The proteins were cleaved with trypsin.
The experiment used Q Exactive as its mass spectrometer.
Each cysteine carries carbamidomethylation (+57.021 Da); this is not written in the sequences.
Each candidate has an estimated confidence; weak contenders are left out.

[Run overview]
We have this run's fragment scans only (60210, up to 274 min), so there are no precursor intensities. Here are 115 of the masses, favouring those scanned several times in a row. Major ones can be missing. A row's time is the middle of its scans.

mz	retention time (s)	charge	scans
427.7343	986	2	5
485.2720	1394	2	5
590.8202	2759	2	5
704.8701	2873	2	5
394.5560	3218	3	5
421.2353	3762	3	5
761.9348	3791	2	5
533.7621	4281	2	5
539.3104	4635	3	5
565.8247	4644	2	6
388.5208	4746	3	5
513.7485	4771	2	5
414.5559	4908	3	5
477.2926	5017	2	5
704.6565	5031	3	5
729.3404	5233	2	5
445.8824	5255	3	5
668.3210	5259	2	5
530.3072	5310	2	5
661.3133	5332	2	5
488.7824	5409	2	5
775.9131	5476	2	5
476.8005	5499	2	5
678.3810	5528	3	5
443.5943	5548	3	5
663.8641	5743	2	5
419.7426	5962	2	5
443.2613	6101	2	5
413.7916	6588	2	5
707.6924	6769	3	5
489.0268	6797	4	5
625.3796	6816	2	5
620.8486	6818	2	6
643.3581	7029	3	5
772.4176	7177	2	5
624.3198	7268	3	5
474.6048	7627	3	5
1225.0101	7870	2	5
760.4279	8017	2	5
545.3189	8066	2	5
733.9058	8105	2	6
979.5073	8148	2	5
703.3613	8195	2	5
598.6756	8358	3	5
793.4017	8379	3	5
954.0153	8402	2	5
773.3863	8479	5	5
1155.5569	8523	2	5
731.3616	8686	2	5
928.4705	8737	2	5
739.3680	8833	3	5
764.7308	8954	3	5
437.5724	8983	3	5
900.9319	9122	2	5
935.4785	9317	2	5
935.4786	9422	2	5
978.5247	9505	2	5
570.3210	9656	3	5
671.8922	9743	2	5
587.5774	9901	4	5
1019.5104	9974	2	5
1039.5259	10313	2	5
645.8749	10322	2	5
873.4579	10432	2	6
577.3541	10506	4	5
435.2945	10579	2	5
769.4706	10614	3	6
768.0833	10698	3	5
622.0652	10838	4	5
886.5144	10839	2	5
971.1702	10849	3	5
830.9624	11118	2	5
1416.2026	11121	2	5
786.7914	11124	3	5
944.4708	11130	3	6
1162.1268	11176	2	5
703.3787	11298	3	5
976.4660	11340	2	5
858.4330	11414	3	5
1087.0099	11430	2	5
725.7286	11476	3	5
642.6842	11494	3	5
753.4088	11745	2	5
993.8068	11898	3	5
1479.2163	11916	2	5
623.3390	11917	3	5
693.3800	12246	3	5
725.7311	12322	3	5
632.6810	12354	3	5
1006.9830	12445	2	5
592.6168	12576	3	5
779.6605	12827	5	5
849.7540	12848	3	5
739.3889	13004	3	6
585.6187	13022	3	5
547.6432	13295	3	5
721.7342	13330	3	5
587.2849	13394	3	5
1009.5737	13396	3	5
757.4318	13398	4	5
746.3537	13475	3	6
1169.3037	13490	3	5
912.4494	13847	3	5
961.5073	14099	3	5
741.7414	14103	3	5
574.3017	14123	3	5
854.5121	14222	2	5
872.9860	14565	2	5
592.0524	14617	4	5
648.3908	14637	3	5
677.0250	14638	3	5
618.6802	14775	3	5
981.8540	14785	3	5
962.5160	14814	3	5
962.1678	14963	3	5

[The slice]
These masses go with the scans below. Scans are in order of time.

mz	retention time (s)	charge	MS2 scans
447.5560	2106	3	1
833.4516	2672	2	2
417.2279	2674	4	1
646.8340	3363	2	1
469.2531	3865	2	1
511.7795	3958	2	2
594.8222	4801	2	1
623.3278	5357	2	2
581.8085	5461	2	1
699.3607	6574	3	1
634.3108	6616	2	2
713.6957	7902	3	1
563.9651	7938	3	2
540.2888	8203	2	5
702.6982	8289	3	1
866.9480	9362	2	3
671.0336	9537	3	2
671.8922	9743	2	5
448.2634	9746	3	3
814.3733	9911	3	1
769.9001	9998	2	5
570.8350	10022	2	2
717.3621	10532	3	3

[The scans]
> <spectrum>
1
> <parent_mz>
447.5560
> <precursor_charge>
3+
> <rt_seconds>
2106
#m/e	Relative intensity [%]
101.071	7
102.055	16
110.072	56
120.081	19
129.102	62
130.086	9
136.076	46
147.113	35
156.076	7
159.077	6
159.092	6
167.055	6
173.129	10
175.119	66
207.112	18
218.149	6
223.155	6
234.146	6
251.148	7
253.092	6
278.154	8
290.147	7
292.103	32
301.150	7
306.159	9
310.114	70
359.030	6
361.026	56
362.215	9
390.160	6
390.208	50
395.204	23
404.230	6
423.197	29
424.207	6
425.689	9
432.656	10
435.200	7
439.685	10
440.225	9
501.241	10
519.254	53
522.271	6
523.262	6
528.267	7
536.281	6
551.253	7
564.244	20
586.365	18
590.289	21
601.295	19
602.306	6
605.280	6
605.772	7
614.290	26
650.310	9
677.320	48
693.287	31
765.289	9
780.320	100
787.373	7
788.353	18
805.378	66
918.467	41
Suggested sequence: IGDHLQSAESQR - secure
Matched peaks:
y1	175.119
y3	390.208
y4	519.254
y5	590.289
y6	677.320
y7	805.378
y8	918.467
y9++	528.267
y11++	614.290
b4	423.197
b5	536.281
y4-H2O	501.241
y7-H2O	787.373
y7-NH3	788.353
y11-H2O++	605.280
y11-NH3++	605.772
a4	395.204
internal GDH	310.114
imm Q	101.071
imm E	102.055
imm H	110.072

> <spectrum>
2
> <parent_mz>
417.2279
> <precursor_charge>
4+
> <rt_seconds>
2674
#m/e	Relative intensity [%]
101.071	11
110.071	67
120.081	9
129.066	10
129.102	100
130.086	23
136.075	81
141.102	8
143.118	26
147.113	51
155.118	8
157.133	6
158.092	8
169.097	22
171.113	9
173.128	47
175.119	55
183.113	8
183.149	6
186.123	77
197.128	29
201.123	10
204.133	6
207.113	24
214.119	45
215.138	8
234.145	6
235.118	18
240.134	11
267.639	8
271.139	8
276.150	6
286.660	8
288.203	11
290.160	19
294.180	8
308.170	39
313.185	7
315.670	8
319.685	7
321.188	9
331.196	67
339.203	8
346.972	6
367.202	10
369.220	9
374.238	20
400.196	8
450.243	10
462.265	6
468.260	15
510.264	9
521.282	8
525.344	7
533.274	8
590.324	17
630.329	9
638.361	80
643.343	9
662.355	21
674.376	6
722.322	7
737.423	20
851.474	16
Suggested sequence: EKVNGSTVNVGIHPSK - probable
Matched peaks:
y1	147.113
y2	234.145
y3	331.196
y4	468.260
y6	638.361
y6++	319.685
y7	737.423
y7++	369.220
y8	851.474
y1-H2O	129.102
y1-NH3	130.086
y3-H2O	313.185
y4-H2O	450.243
b2-H2O	240.134
b3-H2O	339.203
b5-H2O	510.264
internal VNG	271.139
internal GIH	308.170
imm H	110.071

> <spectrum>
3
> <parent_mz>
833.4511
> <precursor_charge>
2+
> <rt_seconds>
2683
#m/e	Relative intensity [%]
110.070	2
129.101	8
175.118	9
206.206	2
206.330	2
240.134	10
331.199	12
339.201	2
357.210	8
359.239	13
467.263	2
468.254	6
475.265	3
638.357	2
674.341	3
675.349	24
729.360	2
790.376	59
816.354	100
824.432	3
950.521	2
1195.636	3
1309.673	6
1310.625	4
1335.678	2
The same neutral mass as scan 2, at another charge and at about the same time. Recurring here: scan 2's y3, y4 and y6.
Suggested sequence: EKVNGSTVNVGIHPSK - probable
Matched peaks:
y3	331.199
y4	468.254
y6	638.357
y12	1195.636
y13	1309.673
b3	357.210
b13	1335.678
y1-H2O	129.101
y9-NH3++	467.263
b2-H2O	240.134
b3-H2O	339.201
p-H2O++	824.432
imm H	110.070

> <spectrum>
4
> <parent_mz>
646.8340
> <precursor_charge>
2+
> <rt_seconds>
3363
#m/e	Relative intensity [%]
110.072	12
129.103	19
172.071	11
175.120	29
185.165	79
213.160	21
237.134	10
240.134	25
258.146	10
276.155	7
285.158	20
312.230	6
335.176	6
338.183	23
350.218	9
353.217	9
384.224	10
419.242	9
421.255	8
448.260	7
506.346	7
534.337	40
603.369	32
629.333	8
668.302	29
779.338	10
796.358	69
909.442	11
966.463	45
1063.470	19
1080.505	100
Suggested sequence: VINGIQNSEYR - secure
Matched peaks:
y1	175.120
y2	338.183
y5	668.302
y6	796.358
y7	909.442
y8	966.463
y9	1080.505
b2	213.160
b4	384.224
y6-NH3	779.338
y9-NH3	1063.470
a2	185.165
internal NG	172.071

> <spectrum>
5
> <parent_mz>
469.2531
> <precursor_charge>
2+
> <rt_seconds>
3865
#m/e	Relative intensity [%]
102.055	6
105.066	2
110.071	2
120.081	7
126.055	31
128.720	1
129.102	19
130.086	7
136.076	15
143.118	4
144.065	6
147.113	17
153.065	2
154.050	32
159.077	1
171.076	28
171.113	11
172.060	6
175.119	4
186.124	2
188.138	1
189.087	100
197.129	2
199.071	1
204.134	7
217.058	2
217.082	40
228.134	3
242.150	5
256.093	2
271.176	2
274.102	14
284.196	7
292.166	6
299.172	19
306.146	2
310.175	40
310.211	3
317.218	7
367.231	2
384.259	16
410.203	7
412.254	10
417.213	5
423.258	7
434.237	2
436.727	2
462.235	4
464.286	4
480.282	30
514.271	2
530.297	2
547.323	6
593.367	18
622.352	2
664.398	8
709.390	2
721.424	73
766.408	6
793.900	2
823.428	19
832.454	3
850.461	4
Suggested sequence: SEGALGLYK - secure
Matched peaks:
y1	147.113
y2	310.175
y3	423.258
y4	480.282
y5	593.367
y6	664.398
y7	721.424
y8	850.461
b2	217.082
b3	274.102
y1-H2O	129.102
y1-NH3	130.086
y2-H2O	292.166
y8-H2O	832.454
b2-H2O	199.071
b3-H2O	256.093
a2	189.087
internal LG-CO	143.118
internal LG	171.113
internal GAL	242.150
internal LGL	284.196
internal GALG	299.172
imm E	102.055
imm Y	136.076

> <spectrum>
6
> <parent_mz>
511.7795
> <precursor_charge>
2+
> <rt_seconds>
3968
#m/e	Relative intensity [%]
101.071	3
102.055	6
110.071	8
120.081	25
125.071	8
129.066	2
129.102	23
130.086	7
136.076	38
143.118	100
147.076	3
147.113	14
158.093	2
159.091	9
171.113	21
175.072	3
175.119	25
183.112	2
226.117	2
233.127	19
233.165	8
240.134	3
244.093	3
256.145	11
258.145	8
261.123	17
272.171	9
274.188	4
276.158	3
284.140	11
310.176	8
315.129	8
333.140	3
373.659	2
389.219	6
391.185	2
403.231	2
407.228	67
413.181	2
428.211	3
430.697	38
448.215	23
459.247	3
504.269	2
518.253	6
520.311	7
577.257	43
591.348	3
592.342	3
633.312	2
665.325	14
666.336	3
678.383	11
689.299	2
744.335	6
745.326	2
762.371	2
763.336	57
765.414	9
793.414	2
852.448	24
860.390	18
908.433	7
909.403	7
Suggested sequence: GISSSAIPYK - uncertain; or GISSSALPYK - uncertain
Matched peaks under the best match:
y1	147.113
y2	310.176
y3	407.228
y4	520.311
y5	591.348
y6	678.383
y7	765.414
y8	852.448
b2	171.113
b3	258.145
y1-H2O	129.102
y1-NH3	130.086
y3-H2O	389.219
b3-H2O	240.134
a2	143.118
internal SS-CO	147.076
internal SS	175.072
internal PY-CO	233.127
internal PY	261.123
internal SSSA	333.140
imm Y	136.076

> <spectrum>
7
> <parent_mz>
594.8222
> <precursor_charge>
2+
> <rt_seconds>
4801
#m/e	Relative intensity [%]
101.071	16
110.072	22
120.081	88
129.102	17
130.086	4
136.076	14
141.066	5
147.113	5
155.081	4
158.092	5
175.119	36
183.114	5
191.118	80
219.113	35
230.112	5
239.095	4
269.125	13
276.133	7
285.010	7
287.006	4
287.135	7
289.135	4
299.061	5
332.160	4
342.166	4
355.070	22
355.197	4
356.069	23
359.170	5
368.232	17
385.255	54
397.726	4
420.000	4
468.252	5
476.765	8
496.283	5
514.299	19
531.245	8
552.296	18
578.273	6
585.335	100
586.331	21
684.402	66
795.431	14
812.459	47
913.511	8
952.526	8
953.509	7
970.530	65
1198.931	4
Suggested sequence: AFGTQVAEPLR - secure
Matched peaks:
y1	175.119
y3	385.255
y4	514.299
y5	585.335
y6	684.402
y7	812.459
y8	913.511
y9	970.530
b2	219.113
b3	276.133
y1-NH3	158.092
y3-NH3	368.232
y4-H2O	496.283
y7-NH3	795.431
y7-H2O++	397.726
y9-H2O	952.526
y9-NH3	953.509
y9-H2O++	476.765
b4-H2O	359.170
a2	191.118
internal TQ	230.112
internal GTQ-H2O	269.125
internal GTQ	287.135
imm Q	101.071
imm F	120.081

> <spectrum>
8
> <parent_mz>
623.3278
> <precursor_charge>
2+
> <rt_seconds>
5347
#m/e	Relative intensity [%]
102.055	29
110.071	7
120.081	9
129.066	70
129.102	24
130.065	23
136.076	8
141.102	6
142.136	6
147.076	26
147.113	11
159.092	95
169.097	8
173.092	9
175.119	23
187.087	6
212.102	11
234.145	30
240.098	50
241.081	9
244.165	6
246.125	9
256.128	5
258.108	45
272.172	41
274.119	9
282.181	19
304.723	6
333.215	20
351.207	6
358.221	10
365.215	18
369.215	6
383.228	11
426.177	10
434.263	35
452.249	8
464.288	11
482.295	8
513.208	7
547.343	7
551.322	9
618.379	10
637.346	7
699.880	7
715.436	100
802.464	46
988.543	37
Suggested sequence: EQWSPALTVSK - secure
Matched peaks:
y1	147.113
y2	234.145
y3	333.215
y4	434.263
y5	547.343
y6	618.379
y7	715.436
y7++	358.221
y8	802.464
y9	988.543
b2	258.108
y1-H2O	129.102
b2-H2O	240.098
b2-NH3	241.081
b3-H2O	426.177
b4-H2O	513.208
a1	102.055
internal PA-CO	141.102
internal PA	169.097
internal WS-CO	246.125
internal SPA	256.128
internal WS	274.119
internal PAL	282.181
internal SPAL	369.215
internal PALT	383.228
internal PALTV	482.295
imm W	159.092

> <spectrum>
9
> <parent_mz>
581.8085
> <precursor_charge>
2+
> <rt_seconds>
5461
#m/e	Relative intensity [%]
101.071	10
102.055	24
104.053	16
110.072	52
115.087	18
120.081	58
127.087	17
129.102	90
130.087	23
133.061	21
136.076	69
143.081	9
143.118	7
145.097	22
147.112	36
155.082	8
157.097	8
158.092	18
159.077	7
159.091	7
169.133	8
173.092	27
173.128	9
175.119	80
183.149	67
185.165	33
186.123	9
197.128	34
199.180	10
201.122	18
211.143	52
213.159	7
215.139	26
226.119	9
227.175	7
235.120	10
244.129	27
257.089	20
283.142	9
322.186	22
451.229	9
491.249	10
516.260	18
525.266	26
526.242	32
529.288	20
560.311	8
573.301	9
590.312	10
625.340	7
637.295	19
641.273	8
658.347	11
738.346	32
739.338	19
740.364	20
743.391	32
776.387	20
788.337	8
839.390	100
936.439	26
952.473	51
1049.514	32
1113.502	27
Suggested sequence: IPLTTADEFR - secure
Matched peaks:
y1	175.119
y2	322.186
y3	451.229
y5	637.295
y6	738.346
y7	839.390
y8	952.473
y9	1049.514
y9++	525.266
b2	211.143
y1-NH3	158.092
y9-H2O++	516.260
a2	183.149
p-NH3++	573.301
imm E	102.055
imm F	120.081

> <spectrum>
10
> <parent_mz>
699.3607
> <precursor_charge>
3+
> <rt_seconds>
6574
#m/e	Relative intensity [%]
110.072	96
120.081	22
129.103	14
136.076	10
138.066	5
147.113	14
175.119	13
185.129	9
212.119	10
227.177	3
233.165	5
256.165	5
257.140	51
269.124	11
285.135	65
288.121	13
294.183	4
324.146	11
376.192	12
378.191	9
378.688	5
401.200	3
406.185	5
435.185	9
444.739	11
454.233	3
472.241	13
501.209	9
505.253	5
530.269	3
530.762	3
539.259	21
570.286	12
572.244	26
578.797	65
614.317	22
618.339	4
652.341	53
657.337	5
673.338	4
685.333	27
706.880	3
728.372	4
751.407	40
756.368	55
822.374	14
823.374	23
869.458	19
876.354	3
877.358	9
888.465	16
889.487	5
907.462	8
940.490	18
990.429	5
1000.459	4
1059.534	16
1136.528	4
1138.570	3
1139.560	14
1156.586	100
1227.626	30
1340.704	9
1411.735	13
Suggested sequence: HFTDAIALAPGNHVLYSNR - secure
Matched peaks:
y1	175.119
y3	376.192
y4	539.259
y5	652.341
y6	751.407
y7	888.465
y7++	444.739
y9	1059.534
y9++	530.269
y10	1156.586
y10++	578.797
y11	1227.626
y11++	614.317
y12	1340.704
y13	1411.735
b2	285.135
b4	501.209
b5	572.244
b6	685.333
b7	756.368
b7++	378.688
b8	869.458
b9	940.490
b13++	673.338
y10-H2O	1138.570
y10-NH3	1139.560
y10-NH3++	570.286
a2	257.140
a6	657.337
a7	728.372
internal AI	185.129
internal AIA	256.165
internal PGN	269.124
internal TDA	288.121
internal TDAI	401.200
internal PGNH	406.185
internal FTDA	435.185
internal PGNHV	505.253
internal PGNHVL	618.339
imm H	110.072
imm F	120.081
imm Y	136.076

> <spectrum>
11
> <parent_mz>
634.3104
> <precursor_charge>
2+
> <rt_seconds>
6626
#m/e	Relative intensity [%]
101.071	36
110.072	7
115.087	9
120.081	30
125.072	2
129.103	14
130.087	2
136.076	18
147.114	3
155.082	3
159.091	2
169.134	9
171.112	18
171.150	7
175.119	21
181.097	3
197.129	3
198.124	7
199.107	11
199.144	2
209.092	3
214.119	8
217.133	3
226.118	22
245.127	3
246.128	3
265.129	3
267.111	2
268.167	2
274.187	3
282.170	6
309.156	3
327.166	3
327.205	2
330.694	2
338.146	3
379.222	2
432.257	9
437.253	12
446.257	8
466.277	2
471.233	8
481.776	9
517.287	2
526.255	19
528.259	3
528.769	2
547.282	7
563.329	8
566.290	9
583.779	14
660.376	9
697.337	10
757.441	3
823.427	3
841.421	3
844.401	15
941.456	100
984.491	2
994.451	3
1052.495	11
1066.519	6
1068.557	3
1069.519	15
Suggested sequence: TPQPFMEYVR - secure
Matched peaks:
y1	175.119
y2	274.187
y3	437.253
y4	566.290
y5	697.337
y6	844.401
y7	941.456
y7++	471.233
y8	1069.519
y9++	583.779
b2	199.107
b3	327.166
b8	994.451
y8-NH3	1052.495
y8-H2O++	526.255
b2-H2O	181.097
b3-H2O	309.156
a2	171.112
internal PQ-CO	198.124
internal PF-CO	217.133
internal PQ	226.118
internal PF	245.127
imm Q	101.071
imm F	120.081
imm Y	136.076

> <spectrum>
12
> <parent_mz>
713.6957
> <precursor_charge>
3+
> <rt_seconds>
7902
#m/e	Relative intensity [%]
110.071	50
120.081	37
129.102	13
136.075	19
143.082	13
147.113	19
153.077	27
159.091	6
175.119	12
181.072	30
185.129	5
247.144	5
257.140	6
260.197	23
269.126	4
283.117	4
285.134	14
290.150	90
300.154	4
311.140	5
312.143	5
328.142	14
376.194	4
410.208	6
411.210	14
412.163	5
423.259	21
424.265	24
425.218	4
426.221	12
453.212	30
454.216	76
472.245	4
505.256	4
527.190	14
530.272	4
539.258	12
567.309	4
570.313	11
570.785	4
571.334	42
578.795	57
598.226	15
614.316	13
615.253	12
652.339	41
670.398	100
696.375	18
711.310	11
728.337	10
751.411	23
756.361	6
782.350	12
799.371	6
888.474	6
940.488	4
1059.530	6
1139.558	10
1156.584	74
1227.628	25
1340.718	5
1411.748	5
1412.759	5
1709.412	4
Relative to scan 10, the neutral mass is about 43.01 Da heavier. Recurring here: that scan's y9, y9++, y10, y10++, y11, y11++, y12 and y13. Moved by the same mass: scan 10's b2 to 328.142, b5 to 615.253, b6 to 728.337, b7 to 799.371.
Suggested sequence: (+43.01)-HFTDAIALAPGNHVLYSNR - probable
Matched peaks:
y1	175.119
y3	376.194
y4	539.258
y5	652.339
y6	751.411
y7	888.474
y9	1059.530
y9++	530.272
y10	1156.584
y10++	578.795
y11	1227.628
y11++	614.316
y12	1340.718
y13	1411.748
b1	181.072
b2	328.142
b5	615.253
b6	728.337
b7	799.371
y10-NH3	1139.558
a1	153.077
internal AI	185.129
internal PGN	269.126
internal DAI	300.154
imm H	110.071
imm F	120.081
imm Y	136.075
y13 isotope	1412.759

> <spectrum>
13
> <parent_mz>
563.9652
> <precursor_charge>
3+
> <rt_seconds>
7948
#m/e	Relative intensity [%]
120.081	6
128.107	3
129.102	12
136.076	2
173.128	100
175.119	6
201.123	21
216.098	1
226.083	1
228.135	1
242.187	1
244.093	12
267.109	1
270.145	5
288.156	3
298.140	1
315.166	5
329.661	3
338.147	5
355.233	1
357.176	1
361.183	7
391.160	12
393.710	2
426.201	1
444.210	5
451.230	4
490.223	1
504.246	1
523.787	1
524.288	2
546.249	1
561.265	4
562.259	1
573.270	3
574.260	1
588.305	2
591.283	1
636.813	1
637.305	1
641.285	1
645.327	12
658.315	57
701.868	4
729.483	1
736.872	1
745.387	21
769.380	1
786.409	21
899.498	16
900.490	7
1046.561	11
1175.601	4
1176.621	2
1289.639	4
Suggested sequence: SLSINEFLKPAEGER - secure
Matched peaks:
y1	175.119
y3	361.183
y4	490.223
y5	561.265
y6	658.315
y6++	329.661
y7	786.409
y7++	393.710
y8	899.498
y9	1046.561
y9++	523.787
y10	1175.601
y10++	588.305
y11	1289.639
y11++	645.327
y12++	701.868
y13++	745.387
b2	201.123
b3	288.156
y6-NH3	641.285
y7-NH3	769.380
y11-NH3++	636.813
y13-NH3++	736.872
b3-H2O	270.145
a2	173.128
internal NE-CO	216.098
internal NE-H2O	226.083
internal IN	228.135
internal LK	242.187
internal NE	244.093
internal PAE	298.140
internal SIN	315.166
internal INE	357.176
internal NEF	391.160
internal SINE	444.210
internal INEF	504.246
imm F	120.081

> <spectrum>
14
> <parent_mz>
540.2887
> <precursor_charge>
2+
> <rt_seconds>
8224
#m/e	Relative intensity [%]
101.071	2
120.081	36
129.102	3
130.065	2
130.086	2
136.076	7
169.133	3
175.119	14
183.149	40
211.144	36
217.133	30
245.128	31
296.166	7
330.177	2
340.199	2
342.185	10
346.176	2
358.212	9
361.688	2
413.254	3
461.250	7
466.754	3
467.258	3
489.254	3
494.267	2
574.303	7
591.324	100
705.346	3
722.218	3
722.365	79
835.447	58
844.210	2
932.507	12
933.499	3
Suggested sequence: FPIMPFTAR - secure
Matched peaks:
y1	175.119
y4	494.267
y5	591.324
y5++	296.166
y6	722.365
y6++	361.688
y7	835.447
y8	932.507
y8++	466.754
b2	245.128
b3	358.212
b4	489.254
y3-NH3	330.177
y5-NH3	574.303
b3-H2O	340.199
a2	217.133
internal PI-CO	183.149
internal PI	211.144
internal PIM	342.185
internal PFT	346.176
imm F	120.081

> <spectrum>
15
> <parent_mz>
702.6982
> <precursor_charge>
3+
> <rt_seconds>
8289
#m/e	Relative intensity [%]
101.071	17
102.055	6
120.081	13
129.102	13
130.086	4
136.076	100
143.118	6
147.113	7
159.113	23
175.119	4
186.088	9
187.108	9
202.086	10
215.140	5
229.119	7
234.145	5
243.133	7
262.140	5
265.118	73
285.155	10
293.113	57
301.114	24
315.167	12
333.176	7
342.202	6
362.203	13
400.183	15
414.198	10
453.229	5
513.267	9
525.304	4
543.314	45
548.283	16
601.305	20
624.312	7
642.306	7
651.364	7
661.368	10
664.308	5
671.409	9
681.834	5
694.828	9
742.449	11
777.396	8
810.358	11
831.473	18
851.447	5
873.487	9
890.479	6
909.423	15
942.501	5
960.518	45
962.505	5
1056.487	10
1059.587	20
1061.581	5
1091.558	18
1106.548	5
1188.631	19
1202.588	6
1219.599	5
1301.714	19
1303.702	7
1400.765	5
Suggested sequence: no reliable match

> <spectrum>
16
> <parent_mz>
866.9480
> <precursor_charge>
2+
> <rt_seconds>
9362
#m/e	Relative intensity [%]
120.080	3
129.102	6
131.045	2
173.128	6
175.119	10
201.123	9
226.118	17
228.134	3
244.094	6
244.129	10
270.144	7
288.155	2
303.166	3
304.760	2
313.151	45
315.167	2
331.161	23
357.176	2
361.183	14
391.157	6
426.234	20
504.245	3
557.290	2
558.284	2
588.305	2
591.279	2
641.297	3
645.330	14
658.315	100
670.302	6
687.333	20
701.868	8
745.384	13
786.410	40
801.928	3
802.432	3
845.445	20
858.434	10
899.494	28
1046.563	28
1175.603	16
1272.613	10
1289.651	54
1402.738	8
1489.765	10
Against scan 13, this peptide measures about 43.01 Da heavier. Recurring here: scan 13's y8, y9, y10, y10++, y11, y11++, y12++ and y13++. Shifted by that mass: that scan's b2 to 244.129, b3 to 331.161.
Suggested sequence: (+43.01)-SLSINEFLKPAEGER - probable
Matched peaks:
y1	175.119
y3	361.183
y6	658.315
y7	786.410
y8	899.494
y9	1046.563
y10	1175.603
y10++	588.305
y11	1289.651
y11++	645.330
y12	1402.738
y12++	701.868
y13	1489.765
y13++	745.384
y14++	801.928
b1	131.045
b2	244.129
b3	331.161
b5	558.284
b6	687.333
y11-NH3	1272.613
b2-H2O	226.118
b3-H2O	313.151
b4-H2O	426.234
b6-NH3	670.302
a3	303.166
p-NH3++	858.434
internal LS-CO	173.128
internal LS	201.123
internal IN	228.134
internal NE	244.094
internal SIN	315.167
internal INE	357.176
internal INEF	504.245
imm F	120.080
y14++ isotope	802.432

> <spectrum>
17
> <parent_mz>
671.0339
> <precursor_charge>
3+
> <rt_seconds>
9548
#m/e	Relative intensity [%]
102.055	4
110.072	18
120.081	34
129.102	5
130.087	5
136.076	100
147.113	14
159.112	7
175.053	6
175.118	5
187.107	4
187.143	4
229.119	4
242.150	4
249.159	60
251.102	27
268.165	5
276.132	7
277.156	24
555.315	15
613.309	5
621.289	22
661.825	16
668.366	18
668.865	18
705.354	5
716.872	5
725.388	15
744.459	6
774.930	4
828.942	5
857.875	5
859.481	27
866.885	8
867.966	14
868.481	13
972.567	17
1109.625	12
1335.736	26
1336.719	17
Suggested sequence: YLATINPEHIDTLLIER - secure
Matched peaks:
y1	175.118
y6	744.459
y7	859.481
y8	972.567
y9	1109.625
y9++	555.315
y11	1335.736
y11++	668.366
y12++	725.388
y15++	867.966
b2	277.156
y12-NH3++	716.872
a2	249.159
internal ID	229.119
imm E	102.055
imm H	110.072
imm Y	136.076
y11++ isotope	668.865

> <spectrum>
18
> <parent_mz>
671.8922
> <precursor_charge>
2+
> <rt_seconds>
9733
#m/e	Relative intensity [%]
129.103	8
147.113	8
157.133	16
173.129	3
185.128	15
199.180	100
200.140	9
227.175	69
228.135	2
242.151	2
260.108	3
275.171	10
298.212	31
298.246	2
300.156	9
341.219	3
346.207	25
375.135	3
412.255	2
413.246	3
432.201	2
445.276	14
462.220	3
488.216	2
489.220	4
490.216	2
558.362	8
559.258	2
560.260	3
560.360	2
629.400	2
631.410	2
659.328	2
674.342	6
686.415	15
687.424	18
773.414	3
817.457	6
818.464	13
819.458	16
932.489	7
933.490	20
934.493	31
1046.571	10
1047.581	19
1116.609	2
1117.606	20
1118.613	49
Suggested sequence: LIALDMGALVAGAK - secure
Matched peaks:
y1	147.113
y3	275.171
y4	346.207
y5	445.276
y6	558.362
y7	629.400
y8	686.415
y9	817.457
y10	932.489
y12	1116.609
b2	227.175
b3	298.212
y1-H2O	129.103
y2-H2O	200.140
a2	199.180
internal IA-CO	157.133
internal IA	185.128
internal VAG	228.135
internal GAL	242.151
internal MGA	260.108
internal ALD	300.156
internal GALV	341.219
internal DMGA	375.135

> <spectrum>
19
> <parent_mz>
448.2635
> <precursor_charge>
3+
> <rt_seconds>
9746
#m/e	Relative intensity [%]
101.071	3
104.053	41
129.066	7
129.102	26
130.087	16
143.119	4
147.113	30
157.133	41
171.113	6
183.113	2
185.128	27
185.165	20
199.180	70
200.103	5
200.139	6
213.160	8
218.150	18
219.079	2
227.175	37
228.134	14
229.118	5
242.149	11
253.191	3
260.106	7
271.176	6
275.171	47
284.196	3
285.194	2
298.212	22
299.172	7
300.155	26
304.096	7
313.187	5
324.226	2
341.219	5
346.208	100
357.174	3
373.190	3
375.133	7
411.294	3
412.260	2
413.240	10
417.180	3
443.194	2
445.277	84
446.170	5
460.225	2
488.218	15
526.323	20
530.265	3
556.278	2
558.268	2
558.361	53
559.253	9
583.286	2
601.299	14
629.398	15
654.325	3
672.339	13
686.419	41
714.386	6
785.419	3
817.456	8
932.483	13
Same neutral mass as scan 18, in a different charge state and at about the same time. The peaks in common include scan 18's y3, y4, y5, y6, y7, y8, y9 and y10.
Suggested sequence: LIALDMGALVAGAK - secure
Matched peaks:
y1	147.113
y2	218.150
y3	275.171
y4	346.208
y5	445.277
y6	558.361
y7	629.398
y8	686.419
y9	817.456
y10	932.483
b2	227.175
b3	298.212
b4	411.294
b5	526.323
b7	714.386
b8	785.419
y1-H2O	129.102
y1-NH3	130.087
y2-H2O	200.139
a2	199.180
internal GA-CO	101.071
internal GA	129.066
internal VA-CO	143.119
internal IA-CO	157.133
internal VA	171.113
internal IA	185.128
internal LV-CO	185.165
internal AGA	200.103
internal LV	213.160
internal VAG	228.134
internal LD	229.118
internal GAL	242.149
internal MGA	260.106
internal ALV	284.196
internal VAGA	299.172
internal ALD	300.155
internal DMG	304.096
internal GALV	341.219
internal MGAL	373.190
internal DMGA	375.133
internal IALD	413.240
internal LDMG	417.180
imm M	104.053

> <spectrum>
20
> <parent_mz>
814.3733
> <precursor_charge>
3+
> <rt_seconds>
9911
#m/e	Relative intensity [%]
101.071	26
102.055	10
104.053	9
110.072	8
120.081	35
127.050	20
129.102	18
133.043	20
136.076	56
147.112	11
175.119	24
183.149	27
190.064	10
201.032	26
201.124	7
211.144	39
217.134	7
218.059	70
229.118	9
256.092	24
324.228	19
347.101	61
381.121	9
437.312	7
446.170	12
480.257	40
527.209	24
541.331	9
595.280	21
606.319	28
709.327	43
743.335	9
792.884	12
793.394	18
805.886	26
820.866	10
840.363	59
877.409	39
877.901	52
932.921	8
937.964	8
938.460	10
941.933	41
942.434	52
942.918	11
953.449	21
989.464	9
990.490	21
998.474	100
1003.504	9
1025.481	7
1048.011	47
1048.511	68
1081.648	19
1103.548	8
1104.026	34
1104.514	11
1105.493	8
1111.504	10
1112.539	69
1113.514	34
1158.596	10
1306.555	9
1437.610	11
Suggested sequence: GCEVIEIRD(+14.02)EEGSLMNDFTGR - outside chance; or GCEVIEIR(+14.02)DEEGSLMNDFTGR - outside chance; or GCEVIEIRDE(+14.02)EGSLMNDFTGR - outside chance; or GCEVIEIRDEE(+14.02)GSLMNDFTGR - outside chance
Matched peaks under the best match:
y1	175.119
y4	480.257
y5	595.280
y6	709.327
y7	840.363
y8	953.449
y14++	820.866
y15++	877.409
y16++	941.933
y17++	998.474
y18++	1048.011
y19++	1112.539
b2	218.059
b3	347.101
b4	446.170
b19++	1105.493
y16-H2O++	932.921
y17-H2O++	989.464
y19-NH3++	1104.026
a2	190.064
internal SL	201.124
internal EV	229.118
imm E	102.055
imm M	104.053
imm F	120.081
imm C(cam)	133.043
y16++ isotope	942.434
y18++ isotope	1048.511

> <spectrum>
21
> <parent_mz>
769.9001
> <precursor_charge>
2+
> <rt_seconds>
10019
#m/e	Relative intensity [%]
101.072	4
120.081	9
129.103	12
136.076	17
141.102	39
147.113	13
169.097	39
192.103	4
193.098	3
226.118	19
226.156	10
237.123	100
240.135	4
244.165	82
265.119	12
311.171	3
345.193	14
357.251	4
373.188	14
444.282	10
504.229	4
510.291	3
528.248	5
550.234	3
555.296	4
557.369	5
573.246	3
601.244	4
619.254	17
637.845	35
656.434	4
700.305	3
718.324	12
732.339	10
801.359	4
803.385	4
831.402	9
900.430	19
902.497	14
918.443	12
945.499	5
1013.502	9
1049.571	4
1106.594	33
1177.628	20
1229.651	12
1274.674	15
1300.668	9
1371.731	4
Suggested sequence: TYPAGFMDVISIPK - secure
Matched peaks:
y1	147.113
y2	244.165
y3	357.251
y4	444.282
y5	557.369
y6	656.434
y8	902.497
y9	1049.571
y10	1106.594
y11	1177.628
y12	1274.674
y12++	637.845
b2	265.119
y1-H2O	129.103
y2-H2O	226.156
a2	237.123
internal PA-CO	141.102
internal PA	169.097
internal PAG	226.118
internal PAGF	373.188
internal PAGFM	504.229
internal PAGFMD	619.254
imm F	120.081
imm Y	136.076

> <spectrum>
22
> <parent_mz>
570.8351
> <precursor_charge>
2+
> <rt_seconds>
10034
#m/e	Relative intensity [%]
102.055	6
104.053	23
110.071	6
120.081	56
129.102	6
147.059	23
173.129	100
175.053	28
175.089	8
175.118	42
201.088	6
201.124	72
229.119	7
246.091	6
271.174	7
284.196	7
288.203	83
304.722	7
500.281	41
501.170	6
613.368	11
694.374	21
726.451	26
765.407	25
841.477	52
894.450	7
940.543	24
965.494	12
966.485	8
Suggested sequence: SLVDLLPDIR - secure
Matched peaks:
y1	175.118
y2	288.203
y4	500.281
y5	613.368
y6	726.451
y7	841.477
y8	940.543
b2	201.124
y2-NH3	271.174
a2	173.129
internal DL	229.119

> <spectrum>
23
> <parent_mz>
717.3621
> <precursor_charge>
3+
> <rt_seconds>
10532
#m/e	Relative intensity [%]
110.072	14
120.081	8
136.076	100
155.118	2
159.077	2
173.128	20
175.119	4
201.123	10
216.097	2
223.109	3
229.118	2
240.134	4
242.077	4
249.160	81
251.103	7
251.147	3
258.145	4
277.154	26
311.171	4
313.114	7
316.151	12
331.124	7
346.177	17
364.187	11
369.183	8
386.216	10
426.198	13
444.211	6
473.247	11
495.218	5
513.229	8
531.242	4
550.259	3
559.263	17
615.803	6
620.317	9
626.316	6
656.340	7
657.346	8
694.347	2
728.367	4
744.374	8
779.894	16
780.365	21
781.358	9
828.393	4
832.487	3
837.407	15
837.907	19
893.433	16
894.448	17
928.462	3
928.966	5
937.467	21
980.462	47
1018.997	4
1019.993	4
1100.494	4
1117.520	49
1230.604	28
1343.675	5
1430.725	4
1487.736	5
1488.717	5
Suggested sequence: LYSLDAGSIIHSLCFSPNR - secure
Matched peaks:
y1	175.119
y3	386.216
y4	473.247
y5	620.317
y7	893.433
y8	980.462
y9	1117.520
y9++	559.263
y10	1230.604
y10++	615.803
y12	1430.725
y13	1487.736
y13++	744.374
y14++	779.894
y15++	837.407
y17++	937.467
y18++	1018.997
b2	277.154
b3	364.187
y9-NH3	1100.494
y9-H2O++	550.259
y17-H2O++	928.462
b3-H2O	346.177
a2	249.160
internal SL-CO	173.128
internal SL	201.123
internal AGS	216.097
internal YS-CO	223.109
internal LD	229.118
internal GSI-H2O	240.134
internal YS	251.103
internal GSI	258.145
internal SLD	316.151
internal DAGS	331.124
imm H	110.072
imm F	120.081
imm Y	136.076
y15++ isotope	837.907
y17-H2O++ isotope	928.966

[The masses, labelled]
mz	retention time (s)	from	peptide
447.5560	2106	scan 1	IGDHLQSAESQR
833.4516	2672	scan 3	EKVNGSTVNVGIHPSK
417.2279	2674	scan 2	EKVNGSTVNVGIHPSK
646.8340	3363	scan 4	VINGIQNSEYR
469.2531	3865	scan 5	SEGALGLYK
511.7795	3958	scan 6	GISSSAIPYK (I or L uncertain)
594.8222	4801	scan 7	AFGTQVAEPLR
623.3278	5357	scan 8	EQWSPALTVSK
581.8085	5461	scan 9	IPLTTADEFR
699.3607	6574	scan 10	HFTDAIALAPGNHVLYSNR
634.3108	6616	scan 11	TPQPFMEYVR
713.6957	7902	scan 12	(+43.01)-HFTDAIALAPGNHVLYSNR
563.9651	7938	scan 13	SLSINEFLKPAEGER
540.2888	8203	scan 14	FPIMPFTAR
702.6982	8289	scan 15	unassigned
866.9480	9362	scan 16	(+43.01)-SLSINEFLKPAEGER
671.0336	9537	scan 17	YLATINPEHIDTLLIER
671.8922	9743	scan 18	LIALDMGALVAGAK
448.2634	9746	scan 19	LIALDMGALVAGAK
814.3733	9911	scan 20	GCEVIEIRD(+14.02)EEGSLMNDFTGR (site uncertain)
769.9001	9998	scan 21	TYPAGFMDVISIPK
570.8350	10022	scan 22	SLVDLLPDIR
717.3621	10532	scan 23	LYSLDAGSIIHSLCFSPNR